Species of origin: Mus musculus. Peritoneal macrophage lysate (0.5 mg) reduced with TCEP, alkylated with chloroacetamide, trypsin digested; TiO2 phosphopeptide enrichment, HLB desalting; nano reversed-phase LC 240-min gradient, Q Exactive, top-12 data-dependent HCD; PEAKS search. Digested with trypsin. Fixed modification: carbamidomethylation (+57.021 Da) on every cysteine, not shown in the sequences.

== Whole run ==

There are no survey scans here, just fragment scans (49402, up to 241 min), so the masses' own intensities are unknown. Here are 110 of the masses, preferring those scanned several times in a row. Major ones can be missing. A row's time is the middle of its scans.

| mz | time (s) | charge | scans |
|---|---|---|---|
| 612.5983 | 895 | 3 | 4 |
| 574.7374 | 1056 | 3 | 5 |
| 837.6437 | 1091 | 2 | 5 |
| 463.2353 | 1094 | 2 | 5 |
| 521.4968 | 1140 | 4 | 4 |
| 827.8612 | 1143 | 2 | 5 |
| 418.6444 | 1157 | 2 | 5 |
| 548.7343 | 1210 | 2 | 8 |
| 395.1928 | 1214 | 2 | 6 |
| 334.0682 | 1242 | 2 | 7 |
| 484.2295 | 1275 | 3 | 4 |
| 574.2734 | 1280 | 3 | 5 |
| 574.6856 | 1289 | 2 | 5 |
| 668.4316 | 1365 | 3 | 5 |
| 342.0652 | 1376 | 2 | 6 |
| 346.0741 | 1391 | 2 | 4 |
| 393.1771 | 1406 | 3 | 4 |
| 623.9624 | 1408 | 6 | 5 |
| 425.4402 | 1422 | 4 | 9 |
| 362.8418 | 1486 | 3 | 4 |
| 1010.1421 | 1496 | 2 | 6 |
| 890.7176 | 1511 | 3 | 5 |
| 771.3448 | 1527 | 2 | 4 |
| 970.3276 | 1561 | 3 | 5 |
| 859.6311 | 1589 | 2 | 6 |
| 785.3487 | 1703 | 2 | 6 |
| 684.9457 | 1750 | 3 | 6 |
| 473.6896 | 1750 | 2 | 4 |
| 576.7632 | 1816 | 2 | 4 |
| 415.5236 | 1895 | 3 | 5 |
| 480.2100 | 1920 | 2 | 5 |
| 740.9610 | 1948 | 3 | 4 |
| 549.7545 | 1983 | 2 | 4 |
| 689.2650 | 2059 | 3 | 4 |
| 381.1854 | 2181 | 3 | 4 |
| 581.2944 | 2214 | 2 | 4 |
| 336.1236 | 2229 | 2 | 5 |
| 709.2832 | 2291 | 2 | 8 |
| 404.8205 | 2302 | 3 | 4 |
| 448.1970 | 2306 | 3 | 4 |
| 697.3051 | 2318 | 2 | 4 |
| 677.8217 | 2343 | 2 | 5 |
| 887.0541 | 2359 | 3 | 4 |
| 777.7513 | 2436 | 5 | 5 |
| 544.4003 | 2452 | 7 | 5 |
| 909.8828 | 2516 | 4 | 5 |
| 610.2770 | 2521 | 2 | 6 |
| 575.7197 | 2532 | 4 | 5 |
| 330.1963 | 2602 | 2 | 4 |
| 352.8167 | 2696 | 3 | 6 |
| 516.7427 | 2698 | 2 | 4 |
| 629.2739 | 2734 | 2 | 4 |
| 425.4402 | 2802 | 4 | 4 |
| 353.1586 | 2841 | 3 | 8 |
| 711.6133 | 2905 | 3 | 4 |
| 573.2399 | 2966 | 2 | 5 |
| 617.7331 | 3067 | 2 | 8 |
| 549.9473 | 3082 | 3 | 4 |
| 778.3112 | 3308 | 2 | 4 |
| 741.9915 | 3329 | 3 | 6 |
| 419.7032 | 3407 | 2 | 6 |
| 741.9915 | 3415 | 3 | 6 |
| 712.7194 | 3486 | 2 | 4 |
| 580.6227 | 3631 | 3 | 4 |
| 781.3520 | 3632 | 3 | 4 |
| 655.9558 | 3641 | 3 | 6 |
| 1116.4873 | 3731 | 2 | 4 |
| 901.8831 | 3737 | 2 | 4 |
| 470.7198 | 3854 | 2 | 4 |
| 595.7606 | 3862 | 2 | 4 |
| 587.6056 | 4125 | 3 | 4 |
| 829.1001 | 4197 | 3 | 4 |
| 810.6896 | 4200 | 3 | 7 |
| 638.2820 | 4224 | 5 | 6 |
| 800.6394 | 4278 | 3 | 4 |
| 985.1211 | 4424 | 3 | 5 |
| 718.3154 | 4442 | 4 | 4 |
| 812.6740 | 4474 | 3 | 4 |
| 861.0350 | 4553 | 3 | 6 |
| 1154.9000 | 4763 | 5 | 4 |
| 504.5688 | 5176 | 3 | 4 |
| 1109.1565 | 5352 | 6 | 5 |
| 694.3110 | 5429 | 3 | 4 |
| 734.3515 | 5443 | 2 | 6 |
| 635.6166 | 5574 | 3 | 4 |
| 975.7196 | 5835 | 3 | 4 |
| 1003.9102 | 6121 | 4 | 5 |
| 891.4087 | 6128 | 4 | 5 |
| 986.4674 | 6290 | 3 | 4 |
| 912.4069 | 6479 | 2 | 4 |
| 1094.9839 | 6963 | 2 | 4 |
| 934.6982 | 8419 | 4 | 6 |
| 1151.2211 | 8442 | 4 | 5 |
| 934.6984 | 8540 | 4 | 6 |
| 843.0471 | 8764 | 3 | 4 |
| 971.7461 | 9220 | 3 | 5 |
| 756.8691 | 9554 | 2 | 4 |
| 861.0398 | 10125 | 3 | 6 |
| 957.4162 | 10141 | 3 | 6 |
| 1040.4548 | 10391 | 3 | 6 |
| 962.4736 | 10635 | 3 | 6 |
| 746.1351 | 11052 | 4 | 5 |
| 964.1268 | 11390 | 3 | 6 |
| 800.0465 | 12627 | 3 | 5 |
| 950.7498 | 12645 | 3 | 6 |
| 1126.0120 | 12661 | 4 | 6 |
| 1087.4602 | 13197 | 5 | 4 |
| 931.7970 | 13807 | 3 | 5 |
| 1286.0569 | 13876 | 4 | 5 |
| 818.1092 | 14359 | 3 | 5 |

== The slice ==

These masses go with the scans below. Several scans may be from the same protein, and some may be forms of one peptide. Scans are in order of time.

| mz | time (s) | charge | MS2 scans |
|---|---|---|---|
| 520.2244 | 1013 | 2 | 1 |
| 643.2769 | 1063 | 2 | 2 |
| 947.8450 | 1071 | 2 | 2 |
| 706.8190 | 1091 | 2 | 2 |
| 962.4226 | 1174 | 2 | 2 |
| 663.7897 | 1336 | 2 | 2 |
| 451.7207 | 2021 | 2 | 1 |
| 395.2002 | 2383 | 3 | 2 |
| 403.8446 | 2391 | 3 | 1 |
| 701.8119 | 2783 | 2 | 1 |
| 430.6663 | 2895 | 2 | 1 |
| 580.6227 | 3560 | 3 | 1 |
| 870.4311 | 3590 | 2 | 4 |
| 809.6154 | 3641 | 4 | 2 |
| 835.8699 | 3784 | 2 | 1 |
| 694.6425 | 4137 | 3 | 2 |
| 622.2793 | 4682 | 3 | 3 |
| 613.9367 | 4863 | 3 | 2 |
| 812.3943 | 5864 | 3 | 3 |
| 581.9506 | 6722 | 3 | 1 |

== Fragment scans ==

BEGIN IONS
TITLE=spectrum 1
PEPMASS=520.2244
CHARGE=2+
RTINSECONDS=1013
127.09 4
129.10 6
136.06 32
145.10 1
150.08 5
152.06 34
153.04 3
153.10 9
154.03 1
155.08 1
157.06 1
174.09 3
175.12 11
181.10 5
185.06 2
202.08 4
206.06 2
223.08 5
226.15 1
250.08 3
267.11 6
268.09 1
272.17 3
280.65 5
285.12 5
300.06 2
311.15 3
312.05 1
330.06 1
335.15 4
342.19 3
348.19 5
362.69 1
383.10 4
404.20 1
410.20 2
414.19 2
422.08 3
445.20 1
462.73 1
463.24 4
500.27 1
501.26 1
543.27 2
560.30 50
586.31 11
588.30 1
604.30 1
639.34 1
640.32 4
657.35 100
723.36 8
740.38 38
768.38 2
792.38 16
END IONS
Shortlist:
1. NST[Phospho]PPKCR [near certain, 99%]
Annotation:
175.12 → y1+
335.15 → y2+
463.24 → y3+
560.30 → y4+
280.65 → y4++
657.35 → y5+
202.08 → b2+
383.10 → b3+
543.27 → y4-NH3+
640.32 → y5-NH3+
740.38 → y6-H3PO4+
185.06 → b2-NH3+
285.12 → b3-H3PO4+
174.09 → a2+
226.15 → int PK

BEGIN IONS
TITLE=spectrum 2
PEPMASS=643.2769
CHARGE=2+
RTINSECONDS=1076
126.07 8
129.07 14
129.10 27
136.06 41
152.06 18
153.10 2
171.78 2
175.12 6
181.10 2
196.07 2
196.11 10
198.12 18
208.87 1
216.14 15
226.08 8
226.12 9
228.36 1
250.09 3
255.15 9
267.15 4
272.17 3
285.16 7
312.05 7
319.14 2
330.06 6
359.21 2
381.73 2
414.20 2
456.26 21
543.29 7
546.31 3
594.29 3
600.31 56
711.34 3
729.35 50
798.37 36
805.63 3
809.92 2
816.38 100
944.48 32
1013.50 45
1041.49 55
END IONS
Shortlist:
1. S[Phospho]SSKSEGSPSPR [toss-up, 40%]
2. SSS[Phospho]KSEGSPSPR [toss-up, 40%]
3. SS[Phospho]SKSEGSPSPR [long shot, 20%]
Annotation under the best match:
175.12 → y1+
272.17 → y2+
359.21 → y3+
456.26 → y4+
543.29 → y5+
600.31 → y6+
729.35 → y7+
816.38 → y8+
944.48 → y9+
255.15 → y2-NH3+
711.34 → y7-H2O+
798.37 → y8-H2O+
1013.50 → y10-H2O+
594.29 → parent-H3PO4++
198.12 → int SK-H2O
216.14 → int SK

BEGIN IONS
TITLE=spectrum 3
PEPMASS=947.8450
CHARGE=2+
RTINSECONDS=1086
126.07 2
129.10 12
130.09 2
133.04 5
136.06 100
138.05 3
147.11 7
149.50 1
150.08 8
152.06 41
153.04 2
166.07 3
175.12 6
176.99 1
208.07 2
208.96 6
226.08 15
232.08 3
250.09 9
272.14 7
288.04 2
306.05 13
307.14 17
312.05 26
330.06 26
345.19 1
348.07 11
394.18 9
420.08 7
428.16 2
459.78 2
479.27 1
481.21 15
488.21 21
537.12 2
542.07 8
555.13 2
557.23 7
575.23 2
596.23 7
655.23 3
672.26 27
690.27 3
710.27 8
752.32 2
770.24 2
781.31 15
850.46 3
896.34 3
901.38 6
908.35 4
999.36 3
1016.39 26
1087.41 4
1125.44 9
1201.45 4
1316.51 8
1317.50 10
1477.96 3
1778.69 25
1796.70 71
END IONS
Shortlist:
1. RDTDS[Phospho]DTQDANDSSCK [very likely, 95%]
Annotation:
147.11 → y1+
307.14 → y2+
394.18 → y3+
481.21 → y4+
596.23 → y5+
710.27 → y6+
781.31 → y7+
896.34 → y8+
1125.44 → y10+
272.14 → b2+
488.21 → b4+
770.24 → b6+
999.36 → b8+
129.10 → y1-H2O+
130.09 → y1-NH3+
557.23 → b5-H3PO4+
672.26 → b6-H3PO4+
901.38 → b8-H3PO4+
1016.39 → b9-H3PO4+
1087.41 → b10-H3PO4+
1201.45 → b11-H3PO4+
1316.51 → b12-H3PO4+
345.19 → a3+
133.04 → imm C(cam)

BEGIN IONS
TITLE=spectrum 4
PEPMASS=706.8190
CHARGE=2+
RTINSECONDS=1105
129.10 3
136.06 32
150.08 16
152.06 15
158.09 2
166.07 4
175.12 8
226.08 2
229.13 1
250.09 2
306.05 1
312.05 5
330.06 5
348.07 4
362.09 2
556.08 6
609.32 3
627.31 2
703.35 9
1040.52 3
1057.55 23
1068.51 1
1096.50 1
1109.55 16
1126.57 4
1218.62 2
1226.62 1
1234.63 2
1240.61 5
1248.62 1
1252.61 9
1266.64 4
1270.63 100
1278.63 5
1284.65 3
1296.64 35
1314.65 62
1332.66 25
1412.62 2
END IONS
Shortlist:
1. STS[Phospho]PTRGGGGSAAAR [toss-up, 45%]
2. S[Phospho]TSPTRGGGGSAAAR [long shot, 35%]
3. ST[Phospho]SPTRGGGGSAAAR [long shot, 10%]
Annotation under the best match:
175.12 → y1+
703.35 → y9+
1057.55 → y12+
158.09 → y1-NH3+
229.13 → y2-NH3+
1040.52 → y12-NH3+
1126.57 → y13-H3PO4+
1412.62 → parent+

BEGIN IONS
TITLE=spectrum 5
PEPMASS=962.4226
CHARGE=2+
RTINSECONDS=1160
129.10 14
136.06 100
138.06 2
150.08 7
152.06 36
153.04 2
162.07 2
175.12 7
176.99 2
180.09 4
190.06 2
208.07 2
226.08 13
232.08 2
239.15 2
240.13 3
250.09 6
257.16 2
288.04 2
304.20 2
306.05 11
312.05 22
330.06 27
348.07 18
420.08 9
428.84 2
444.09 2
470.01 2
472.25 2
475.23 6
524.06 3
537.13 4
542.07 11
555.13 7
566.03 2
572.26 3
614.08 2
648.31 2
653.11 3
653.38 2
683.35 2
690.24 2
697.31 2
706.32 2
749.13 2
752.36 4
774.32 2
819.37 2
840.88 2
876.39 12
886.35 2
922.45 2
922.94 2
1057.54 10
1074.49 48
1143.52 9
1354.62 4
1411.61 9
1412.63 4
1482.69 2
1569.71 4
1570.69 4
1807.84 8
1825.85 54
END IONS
Shortlist:
1. KQSAGPNS[Phospho]PTGGGGGGGSGGTR [very likely, 90%]
Annotation:
175.12 → y1+
648.31 → y8+
819.37 → y11+
876.39 → y12+
1074.49 → y14+
257.16 → b2+
472.25 → b5+
683.35 → b7+
1143.52 → y15-H3PO4+
572.26 → y15-H3PO4++
1354.62 → y17-H3PO4+
706.32 → y18-H3PO4++
1569.71 → y20-H3PO4+
239.15 → b2-H2O+
240.13 → b2-NH3+
752.36 → b8-H3PO4+

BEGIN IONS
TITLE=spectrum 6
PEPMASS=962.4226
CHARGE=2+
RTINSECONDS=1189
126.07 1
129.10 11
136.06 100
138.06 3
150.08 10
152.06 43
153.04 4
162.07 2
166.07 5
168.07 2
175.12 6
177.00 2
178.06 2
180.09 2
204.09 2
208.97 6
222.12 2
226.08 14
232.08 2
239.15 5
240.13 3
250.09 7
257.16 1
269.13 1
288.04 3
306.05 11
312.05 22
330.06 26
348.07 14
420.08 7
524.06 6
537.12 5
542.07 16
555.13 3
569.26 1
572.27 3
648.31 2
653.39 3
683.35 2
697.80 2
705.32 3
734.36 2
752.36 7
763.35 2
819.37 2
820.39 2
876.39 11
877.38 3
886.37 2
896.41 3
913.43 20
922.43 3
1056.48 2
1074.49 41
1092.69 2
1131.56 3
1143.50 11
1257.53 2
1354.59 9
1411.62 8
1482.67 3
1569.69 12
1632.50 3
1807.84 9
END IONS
Same precursor as scan 5 and at about the same time. The peaks in common include that scan's b2+, b7+, y1+, y8+, y11+, y12+ and y14+.
Shortlist:
1. KQSAGPNS[Phospho]PTGGGGGGGSGGTR [near certain, 99%]
Annotation:
175.12 → y1+
648.31 → y8+
819.37 → y11+
876.39 → y12+
1074.49 → y14+
257.16 → b2+
683.35 → b7+
1056.48 → y14-H2O+
572.27 → y15-H3PO4++
1411.62 → y18-H3PO4+
1482.67 → y19-H3PO4+
1569.69 → y20-H3PO4+
239.15 → b2-H2O+
240.13 → b2-NH3+
752.36 → b8-H3PO4+
913.43 → parent-H3PO4++
269.13 → int GPN

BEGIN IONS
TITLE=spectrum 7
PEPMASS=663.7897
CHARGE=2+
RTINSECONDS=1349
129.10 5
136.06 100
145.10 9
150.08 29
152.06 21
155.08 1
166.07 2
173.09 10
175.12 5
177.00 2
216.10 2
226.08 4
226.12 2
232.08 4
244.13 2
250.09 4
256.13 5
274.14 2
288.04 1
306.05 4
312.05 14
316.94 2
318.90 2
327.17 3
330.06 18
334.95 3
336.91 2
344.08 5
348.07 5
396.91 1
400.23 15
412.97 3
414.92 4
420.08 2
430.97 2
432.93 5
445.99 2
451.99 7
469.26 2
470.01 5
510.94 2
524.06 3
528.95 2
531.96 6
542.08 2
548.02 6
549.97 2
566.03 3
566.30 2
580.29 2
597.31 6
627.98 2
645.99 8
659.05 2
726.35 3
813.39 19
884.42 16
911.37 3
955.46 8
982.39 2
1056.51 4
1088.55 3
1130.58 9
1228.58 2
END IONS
Shortlist:
1. TATAASEQS[Phospho]PGAR [near certain, 99%]
Annotation:
175.12 → y1+
400.23 → y4+
911.37 → y8+
982.39 → y9+
173.09 → b2+
274.14 → b3+
469.26 → y5-H3PO4+
597.31 → y6-H3PO4+
726.35 → y7-H3PO4+
813.39 → y8-H3PO4+
884.42 → y9-H3PO4+
955.46 → y10-H3PO4+
1056.51 → y11-H3PO4+
155.08 → b2-H2O+
256.13 → b3-H2O+
327.17 → b4-H2O+
145.10 → a2+
226.12 → int PGA
244.13 → int ATA

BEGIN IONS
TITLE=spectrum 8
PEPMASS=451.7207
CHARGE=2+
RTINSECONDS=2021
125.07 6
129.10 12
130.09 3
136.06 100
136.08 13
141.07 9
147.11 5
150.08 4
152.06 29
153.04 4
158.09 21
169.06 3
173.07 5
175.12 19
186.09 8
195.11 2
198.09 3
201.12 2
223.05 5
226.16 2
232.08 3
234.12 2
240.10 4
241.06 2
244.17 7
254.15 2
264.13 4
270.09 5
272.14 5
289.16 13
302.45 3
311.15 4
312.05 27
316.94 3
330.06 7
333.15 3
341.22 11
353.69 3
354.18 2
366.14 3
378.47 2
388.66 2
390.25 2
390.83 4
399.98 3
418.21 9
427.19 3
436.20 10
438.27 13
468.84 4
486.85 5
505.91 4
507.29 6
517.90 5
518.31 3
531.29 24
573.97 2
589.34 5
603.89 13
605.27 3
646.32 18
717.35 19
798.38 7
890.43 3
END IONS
Shortlist:
1. NAADIENR [near certain, 99%]
Annotation:
175.12 → y1+
289.16 → y2+
418.21 → y3+
531.29 → y4+
646.32 → y5+
717.35 → y6+
186.09 → b2+
272.14 → y2-NH3+
169.06 → b2-NH3+
240.10 → b3-NH3+
158.09 → a2+

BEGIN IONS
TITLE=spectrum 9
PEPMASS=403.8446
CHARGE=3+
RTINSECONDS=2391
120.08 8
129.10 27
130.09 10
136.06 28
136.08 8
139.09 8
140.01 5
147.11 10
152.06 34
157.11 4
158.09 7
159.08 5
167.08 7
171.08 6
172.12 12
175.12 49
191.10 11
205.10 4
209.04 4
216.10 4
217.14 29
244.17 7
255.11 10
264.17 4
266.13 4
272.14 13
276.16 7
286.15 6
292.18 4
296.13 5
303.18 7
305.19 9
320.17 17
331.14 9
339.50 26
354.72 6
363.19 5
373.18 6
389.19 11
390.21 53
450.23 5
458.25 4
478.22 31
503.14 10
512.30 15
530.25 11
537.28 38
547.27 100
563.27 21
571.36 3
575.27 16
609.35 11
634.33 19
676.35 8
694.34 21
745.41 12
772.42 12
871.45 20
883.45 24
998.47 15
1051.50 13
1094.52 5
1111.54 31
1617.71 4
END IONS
Shortlist:
1. DRHS[Phospho]PFSQR [near certain, 99%]
Annotation:
175.12 → y1+
303.18 → y2+
390.21 → y3+
537.28 → y4+
634.33 → y5+
272.14 → b2+
205.10 → b3++
157.11 → y1-H2O+
158.09 → y1-NH3+
286.15 → y2-NH3+
373.18 → y3-NH3+
255.11 → b2-NH3+
478.22 → b4-H3PO4+
575.27 → b5-H3PO4+
120.08 → imm F

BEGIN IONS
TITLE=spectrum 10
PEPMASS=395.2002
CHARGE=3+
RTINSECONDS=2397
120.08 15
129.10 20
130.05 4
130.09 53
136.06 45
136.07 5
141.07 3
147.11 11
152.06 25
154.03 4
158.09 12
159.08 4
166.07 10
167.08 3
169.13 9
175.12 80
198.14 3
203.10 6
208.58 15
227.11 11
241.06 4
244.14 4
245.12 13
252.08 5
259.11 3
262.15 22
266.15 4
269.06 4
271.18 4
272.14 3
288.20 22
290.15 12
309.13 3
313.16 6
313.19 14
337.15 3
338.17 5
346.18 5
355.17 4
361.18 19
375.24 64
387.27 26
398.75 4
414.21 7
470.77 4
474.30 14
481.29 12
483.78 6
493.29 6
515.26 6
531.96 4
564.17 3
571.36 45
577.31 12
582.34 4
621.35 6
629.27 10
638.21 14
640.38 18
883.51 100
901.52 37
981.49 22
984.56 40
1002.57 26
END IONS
Shortlist:
1. TTSRS[Phospho]PVLSR [very likely, 95%]
Annotation:
175.12 → y1+
262.15 → y2+
375.24 → y3+
474.30 → y4+
571.36 → y5+
981.49 → y8+
203.10 → b2+
158.09 → y1-NH3+
244.14 → y2-H2O+
245.12 → y2-NH3+
640.38 → y6-H3PO4+
398.75 → y7-H3PO4++
883.51 → y8-H3PO4+
984.56 → y9-H3PO4+
515.26 → b5-H3PO4+

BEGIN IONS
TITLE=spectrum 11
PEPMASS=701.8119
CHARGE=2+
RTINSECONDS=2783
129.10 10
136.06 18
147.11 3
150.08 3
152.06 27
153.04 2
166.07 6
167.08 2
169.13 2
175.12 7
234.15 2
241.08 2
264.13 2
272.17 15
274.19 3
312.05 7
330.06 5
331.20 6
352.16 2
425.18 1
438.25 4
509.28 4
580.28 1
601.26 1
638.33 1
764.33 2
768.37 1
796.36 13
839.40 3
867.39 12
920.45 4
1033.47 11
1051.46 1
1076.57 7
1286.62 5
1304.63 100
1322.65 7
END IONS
Shortlist:
1. [Acetyl]-ADRGGPAEAPS[Phospho]PR [near certain, 99%]
Annotation:
175.12 → y1+
272.17 → y2+
796.36 → b8+
867.39 → b9+
438.25 → y4-H3PO4+
509.28 → y5-H3PO4+
638.33 → y6-H3PO4+
920.45 → y10-H3PO4+
1076.57 → y11-H3PO4+
425.18 → b4-NH3+
1033.47 → b11-H3PO4+
839.40 → a9+

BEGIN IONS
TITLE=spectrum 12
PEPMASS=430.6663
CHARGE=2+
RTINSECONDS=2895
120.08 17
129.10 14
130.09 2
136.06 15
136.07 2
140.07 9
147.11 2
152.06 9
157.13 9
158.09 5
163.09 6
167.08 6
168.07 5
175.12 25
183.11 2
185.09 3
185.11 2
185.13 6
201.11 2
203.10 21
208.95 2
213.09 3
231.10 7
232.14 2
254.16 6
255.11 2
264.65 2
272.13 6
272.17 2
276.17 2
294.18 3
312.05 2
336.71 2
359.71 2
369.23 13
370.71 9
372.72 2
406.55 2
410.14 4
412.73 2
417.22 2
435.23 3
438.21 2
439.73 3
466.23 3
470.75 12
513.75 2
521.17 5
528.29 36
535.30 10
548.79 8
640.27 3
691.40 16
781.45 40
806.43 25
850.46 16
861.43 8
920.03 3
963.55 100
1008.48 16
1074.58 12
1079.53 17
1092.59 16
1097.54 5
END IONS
Shortlist: unassigned

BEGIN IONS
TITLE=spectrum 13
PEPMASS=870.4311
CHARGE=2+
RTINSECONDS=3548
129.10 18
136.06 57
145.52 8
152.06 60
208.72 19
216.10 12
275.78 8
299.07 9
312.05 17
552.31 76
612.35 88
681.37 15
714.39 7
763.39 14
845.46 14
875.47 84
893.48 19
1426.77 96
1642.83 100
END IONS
Shortlist:
1. TNPPTQKPPS[Phospho]PPVSGR [very likely, 85%]
Annotation:
612.35 → y6+
216.10 → b2+
681.37 → y7-H3PO4+
875.47 → y9-H3PO4+
1426.77 → y14-H3PO4+
552.31 → int PPTQK

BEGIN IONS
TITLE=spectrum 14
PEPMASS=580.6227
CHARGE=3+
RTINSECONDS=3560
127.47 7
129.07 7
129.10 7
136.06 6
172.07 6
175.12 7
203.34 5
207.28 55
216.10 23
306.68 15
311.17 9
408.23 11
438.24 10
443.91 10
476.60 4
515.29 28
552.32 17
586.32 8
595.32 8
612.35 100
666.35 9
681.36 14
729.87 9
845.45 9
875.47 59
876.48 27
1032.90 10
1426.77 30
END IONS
Shortlist:
1. TNPPTQKPPS[Phospho]PPVSGR [very likely, 90%]
Annotation:
175.12 → y1+
515.29 → y5+
612.35 → y6+
306.68 → y6++
216.10 → b2+
595.32 → y6-NH3+
681.36 → y7-H3PO4+
875.47 → y9-H3PO4+
438.24 → y9-H3PO4++
1426.77 → y14-H3PO4+
552.32 → int PPTQK

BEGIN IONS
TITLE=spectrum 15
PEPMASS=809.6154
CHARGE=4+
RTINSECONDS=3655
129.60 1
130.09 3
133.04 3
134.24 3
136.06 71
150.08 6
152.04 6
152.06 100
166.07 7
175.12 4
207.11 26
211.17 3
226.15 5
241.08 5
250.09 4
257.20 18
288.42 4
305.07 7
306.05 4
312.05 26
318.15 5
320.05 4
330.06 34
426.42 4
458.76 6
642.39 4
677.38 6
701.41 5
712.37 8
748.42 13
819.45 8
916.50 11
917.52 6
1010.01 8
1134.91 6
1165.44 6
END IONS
Shortlist:
1. LANHDEGSDDEEEETPKKNT[Phospho]PAASTTQLK [long shot, 30%]
2. LANHDEGSDDEEEET[Phospho]PKKNTPAASTTQLK [long shot, 20%]
3. LANHDEGS[Phospho]DDEEEETPKKNTPAASTTQLK [long shot, 10%]
Annotation under the best match:
677.38 → y6+
748.42 → y7+
819.45 → y8+
916.50 → y9+
458.76 → y9++
130.09 → y1-NH3+
1165.44 → b11-H2O+

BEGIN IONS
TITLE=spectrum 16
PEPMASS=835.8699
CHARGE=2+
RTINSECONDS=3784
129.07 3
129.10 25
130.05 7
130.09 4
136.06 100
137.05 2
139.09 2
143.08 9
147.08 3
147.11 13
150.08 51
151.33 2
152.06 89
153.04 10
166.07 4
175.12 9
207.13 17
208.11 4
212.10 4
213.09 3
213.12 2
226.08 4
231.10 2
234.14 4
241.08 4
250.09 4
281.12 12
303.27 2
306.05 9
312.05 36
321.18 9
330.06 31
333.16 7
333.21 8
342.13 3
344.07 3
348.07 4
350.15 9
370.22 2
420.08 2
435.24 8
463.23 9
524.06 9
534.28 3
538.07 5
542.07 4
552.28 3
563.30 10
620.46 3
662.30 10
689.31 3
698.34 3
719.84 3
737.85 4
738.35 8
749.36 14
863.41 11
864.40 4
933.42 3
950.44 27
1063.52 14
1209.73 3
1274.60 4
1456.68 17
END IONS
Shortlist:
1. AASS[Phospho]PNLSNGETESVK [likely, 80%]
2. AAS[Phospho]SPNLSNGETESVK [long shot, 15%]
Annotation under the best match:
147.11 → y1+
333.21 → y3+
563.30 → y5+
749.36 → y7+
863.41 → y8+
950.44 → y9+
1063.52 → y10+
143.08 → b2+
129.10 → y1-H2O+
130.09 → y1-NH3+
933.42 → y9-NH3+
212.10 → b3-H2O+

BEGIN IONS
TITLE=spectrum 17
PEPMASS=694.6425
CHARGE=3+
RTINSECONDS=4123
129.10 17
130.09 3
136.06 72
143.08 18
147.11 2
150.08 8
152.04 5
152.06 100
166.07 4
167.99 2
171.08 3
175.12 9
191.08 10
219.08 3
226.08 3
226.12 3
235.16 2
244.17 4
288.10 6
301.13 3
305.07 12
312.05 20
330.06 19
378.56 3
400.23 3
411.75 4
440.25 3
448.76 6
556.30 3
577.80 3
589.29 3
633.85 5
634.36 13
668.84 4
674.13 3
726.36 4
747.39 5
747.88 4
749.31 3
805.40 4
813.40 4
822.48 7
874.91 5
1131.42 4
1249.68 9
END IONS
Shortlist:
1. SMS[Phospho]ADEDLQEPSRRPQR [likely, 80%]
2. S[Phospho]MSADEDLQEPSRRPQR [long shot, 10%]
Annotation under the best match:
175.12 → y1+
400.23 → y3+
448.76 → y7++
633.85 → y10++
813.40 → y13++
219.08 → b2+
440.25 → y7-NH3++
1249.68 → y10-NH3+
288.10 → b3-H3PO4+
191.08 → a2+

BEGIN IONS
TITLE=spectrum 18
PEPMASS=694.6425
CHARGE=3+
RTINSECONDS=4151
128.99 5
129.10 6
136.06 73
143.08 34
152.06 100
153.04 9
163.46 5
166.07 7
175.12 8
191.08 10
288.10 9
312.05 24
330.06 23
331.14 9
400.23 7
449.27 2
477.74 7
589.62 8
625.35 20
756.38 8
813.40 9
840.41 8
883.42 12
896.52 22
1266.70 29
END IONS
Shortlist:
1. SMS[Phospho]ADEDLQEPSRRPQR [likely, 65%]
2. S[Phospho]MSADEDLQEPSRRPQR [long shot, 25%]
Annotation under the best match:
175.12 → y1+
400.23 → y3+
896.52 → y7+
1266.70 → y10+
813.40 → y13++
840.41 → y14-NH3++
883.42 → y15-H3PO4++
288.10 → b3-H3PO4+
191.08 → a2+

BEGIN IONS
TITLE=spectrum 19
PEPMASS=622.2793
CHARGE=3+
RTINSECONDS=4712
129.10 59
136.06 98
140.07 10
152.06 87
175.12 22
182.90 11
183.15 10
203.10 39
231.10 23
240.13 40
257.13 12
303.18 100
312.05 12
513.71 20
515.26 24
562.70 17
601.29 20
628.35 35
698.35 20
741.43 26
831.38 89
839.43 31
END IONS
Shortlist:
1. SSSRDSES[Phospho]AHLLPDQR [long shot, 25%]
2. SSSRDS[Phospho]ESAHLLPDQR [long shot, 20%]
3. S[Phospho]SSRDSESAHLLPDQR [long shot, 15%]
4. SSS[Phospho]RDSESAHLLPDQR [long shot, 15%]
Annotation under the best match:
175.12 → y1+
303.18 → y2+
515.26 → y4+
628.35 → y5+
741.43 → y6+
562.70 → b10++
513.71 → b10-H3PO4++

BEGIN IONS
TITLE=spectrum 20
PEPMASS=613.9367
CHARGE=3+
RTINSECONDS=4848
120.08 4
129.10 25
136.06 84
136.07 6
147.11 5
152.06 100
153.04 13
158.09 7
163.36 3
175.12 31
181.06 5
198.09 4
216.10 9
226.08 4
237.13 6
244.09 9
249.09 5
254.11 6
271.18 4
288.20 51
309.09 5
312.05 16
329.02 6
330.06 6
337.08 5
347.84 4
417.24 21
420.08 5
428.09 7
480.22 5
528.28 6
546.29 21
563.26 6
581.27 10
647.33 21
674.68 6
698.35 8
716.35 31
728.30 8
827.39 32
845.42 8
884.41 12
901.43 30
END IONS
Shortlist:
1. NEVHTM[Oxidation]LGQS[Phospho]TEEIR [near certain, 98%]
Annotation:
175.12 → y1+
288.20 → y2+
417.24 → y3+
546.29 → y4+
647.33 → y5+
244.09 → b2+
480.22 → b4+
581.27 → b5+
728.30 → b6+
158.09 → y1-NH3+
271.18 → y2-NH3+
528.28 → y4-H2O+
716.35 → y6-H3PO4+
901.43 → y8-H3PO4+
226.08 → b2-H2O+
563.26 → b5-H2O+
216.10 → a2+
237.13 → int VH
249.09 → int TM[Oxidation]

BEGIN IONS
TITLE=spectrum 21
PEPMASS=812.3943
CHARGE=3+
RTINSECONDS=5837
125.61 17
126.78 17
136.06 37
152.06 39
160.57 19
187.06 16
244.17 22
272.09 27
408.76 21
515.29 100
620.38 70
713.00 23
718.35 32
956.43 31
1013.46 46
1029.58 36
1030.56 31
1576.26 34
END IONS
Shortlist:
1. DSSLGPGRGEGPPTPPSQPPLS[Phospho]PK [toss-up, 60%]
Annotation:
244.17 → y2+
718.35 → y6+
956.43 → b10+
1013.46 → b11+
620.38 → y6-H3PO4+
1029.58 → y10-H3PO4+
515.29 → y10-H3PO4++
272.09 → b3-H2O+

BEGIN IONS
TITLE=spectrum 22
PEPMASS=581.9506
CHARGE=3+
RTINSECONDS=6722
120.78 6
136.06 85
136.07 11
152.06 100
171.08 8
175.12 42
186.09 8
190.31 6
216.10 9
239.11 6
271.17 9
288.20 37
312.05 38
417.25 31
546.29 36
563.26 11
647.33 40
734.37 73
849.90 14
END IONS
Compared with scan 20, this peptide measures about 95.96 Da lighter. Recurring here: scan 20's y1+, y2+, y3+, y4+ and y5+.
Shortlist:
1. NEVHTMLGQSTEEIR [very likely, 90%]
Annotation:
175.12 → y1+
288.20 → y2+
417.25 → y3+
546.29 → y4+
647.33 → y5+
734.37 → y6+
271.17 → y2-NH3+
563.26 → b5-H2O+
216.10 → a2+
186.09 → int GQ
239.11 → int HT

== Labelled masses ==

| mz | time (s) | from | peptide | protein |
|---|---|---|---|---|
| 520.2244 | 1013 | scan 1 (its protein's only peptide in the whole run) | NST[Phospho]PPKCR | Apbb2 (rests on one peptide) |
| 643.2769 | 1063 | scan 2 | S[Phospho]SSKSEGSPSPR (site uncertain) | Map4k4 |
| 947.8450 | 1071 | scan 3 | RDTDS[Phospho]DTQDANDSSCK | Dlgap4 |
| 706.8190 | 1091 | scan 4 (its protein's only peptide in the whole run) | STS[Phospho]PTRGGGGSAAAR (site uncertain) | Fam117b (rests on one peptide) |
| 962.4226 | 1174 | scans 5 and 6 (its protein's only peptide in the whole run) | KQSAGPNS[Phospho]PTGGGGGGGSGGTR | Zswim8 (rests on one peptide) |
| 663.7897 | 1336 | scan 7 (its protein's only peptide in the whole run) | TATAASEQS[Phospho]PGAR | Wwp2 (rests on one peptide) |
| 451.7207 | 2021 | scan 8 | NAADIENR | Ptpn6 |
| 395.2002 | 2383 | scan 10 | TTSRS[Phospho]PVLSR | Map4k4 |
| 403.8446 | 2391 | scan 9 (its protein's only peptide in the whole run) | DRHS[Phospho]PFSQR | Znf608 (rests on one peptide) |
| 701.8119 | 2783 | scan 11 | [Acetyl]-ADRGGPAEAPS[Phospho]PR | Tmem245 |
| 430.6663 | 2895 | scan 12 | unknown | - |
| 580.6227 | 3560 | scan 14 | TNPPTQKPPS[Phospho]PPVSGR | Abi1 |
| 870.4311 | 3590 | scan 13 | TNPPTQKPPS[Phospho]PPVSGR | Abi1 |
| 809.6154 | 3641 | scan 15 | LANHDEGSDDEEEETPKKNT[Phospho]PAASTTQLK (only a guess) | Cc2d1a, if the peptide is right |
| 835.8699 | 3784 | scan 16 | AASS[Phospho]PNLSNGETESVK (site uncertain) | Map4k4 |
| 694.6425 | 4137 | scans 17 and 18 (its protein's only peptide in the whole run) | SMS[Phospho]ADEDLQEPSRRPQR (site uncertain) | Nelfe (rests on one peptide) |
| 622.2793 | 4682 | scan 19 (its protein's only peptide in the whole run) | SSSRDSES[Phospho]AHLLPDQR (only a guess) | Slc15a3, if the peptide is right (rests on one peptide) |
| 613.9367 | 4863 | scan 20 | NEVHTM[Oxidation]LGQS[Phospho]TEEIR | Apoe |
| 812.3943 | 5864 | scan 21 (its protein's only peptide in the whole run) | DSSLGPGRGEGPPTPPSQPPLS[Phospho]PK (uncertain) | Inpp5d, if the peptide is right (rests on one peptide) |
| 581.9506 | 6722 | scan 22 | NEVHTMLGQSTEEIR | Apoe |

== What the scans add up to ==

- Scans 2, 10 and 16: 3 peptides of Mitogen-activated protein kinase kinase kinase kinase 4 (Map4k4, P97820). These scans cover residues 617-626, 699-710 and 792-807 of its 1233 residues.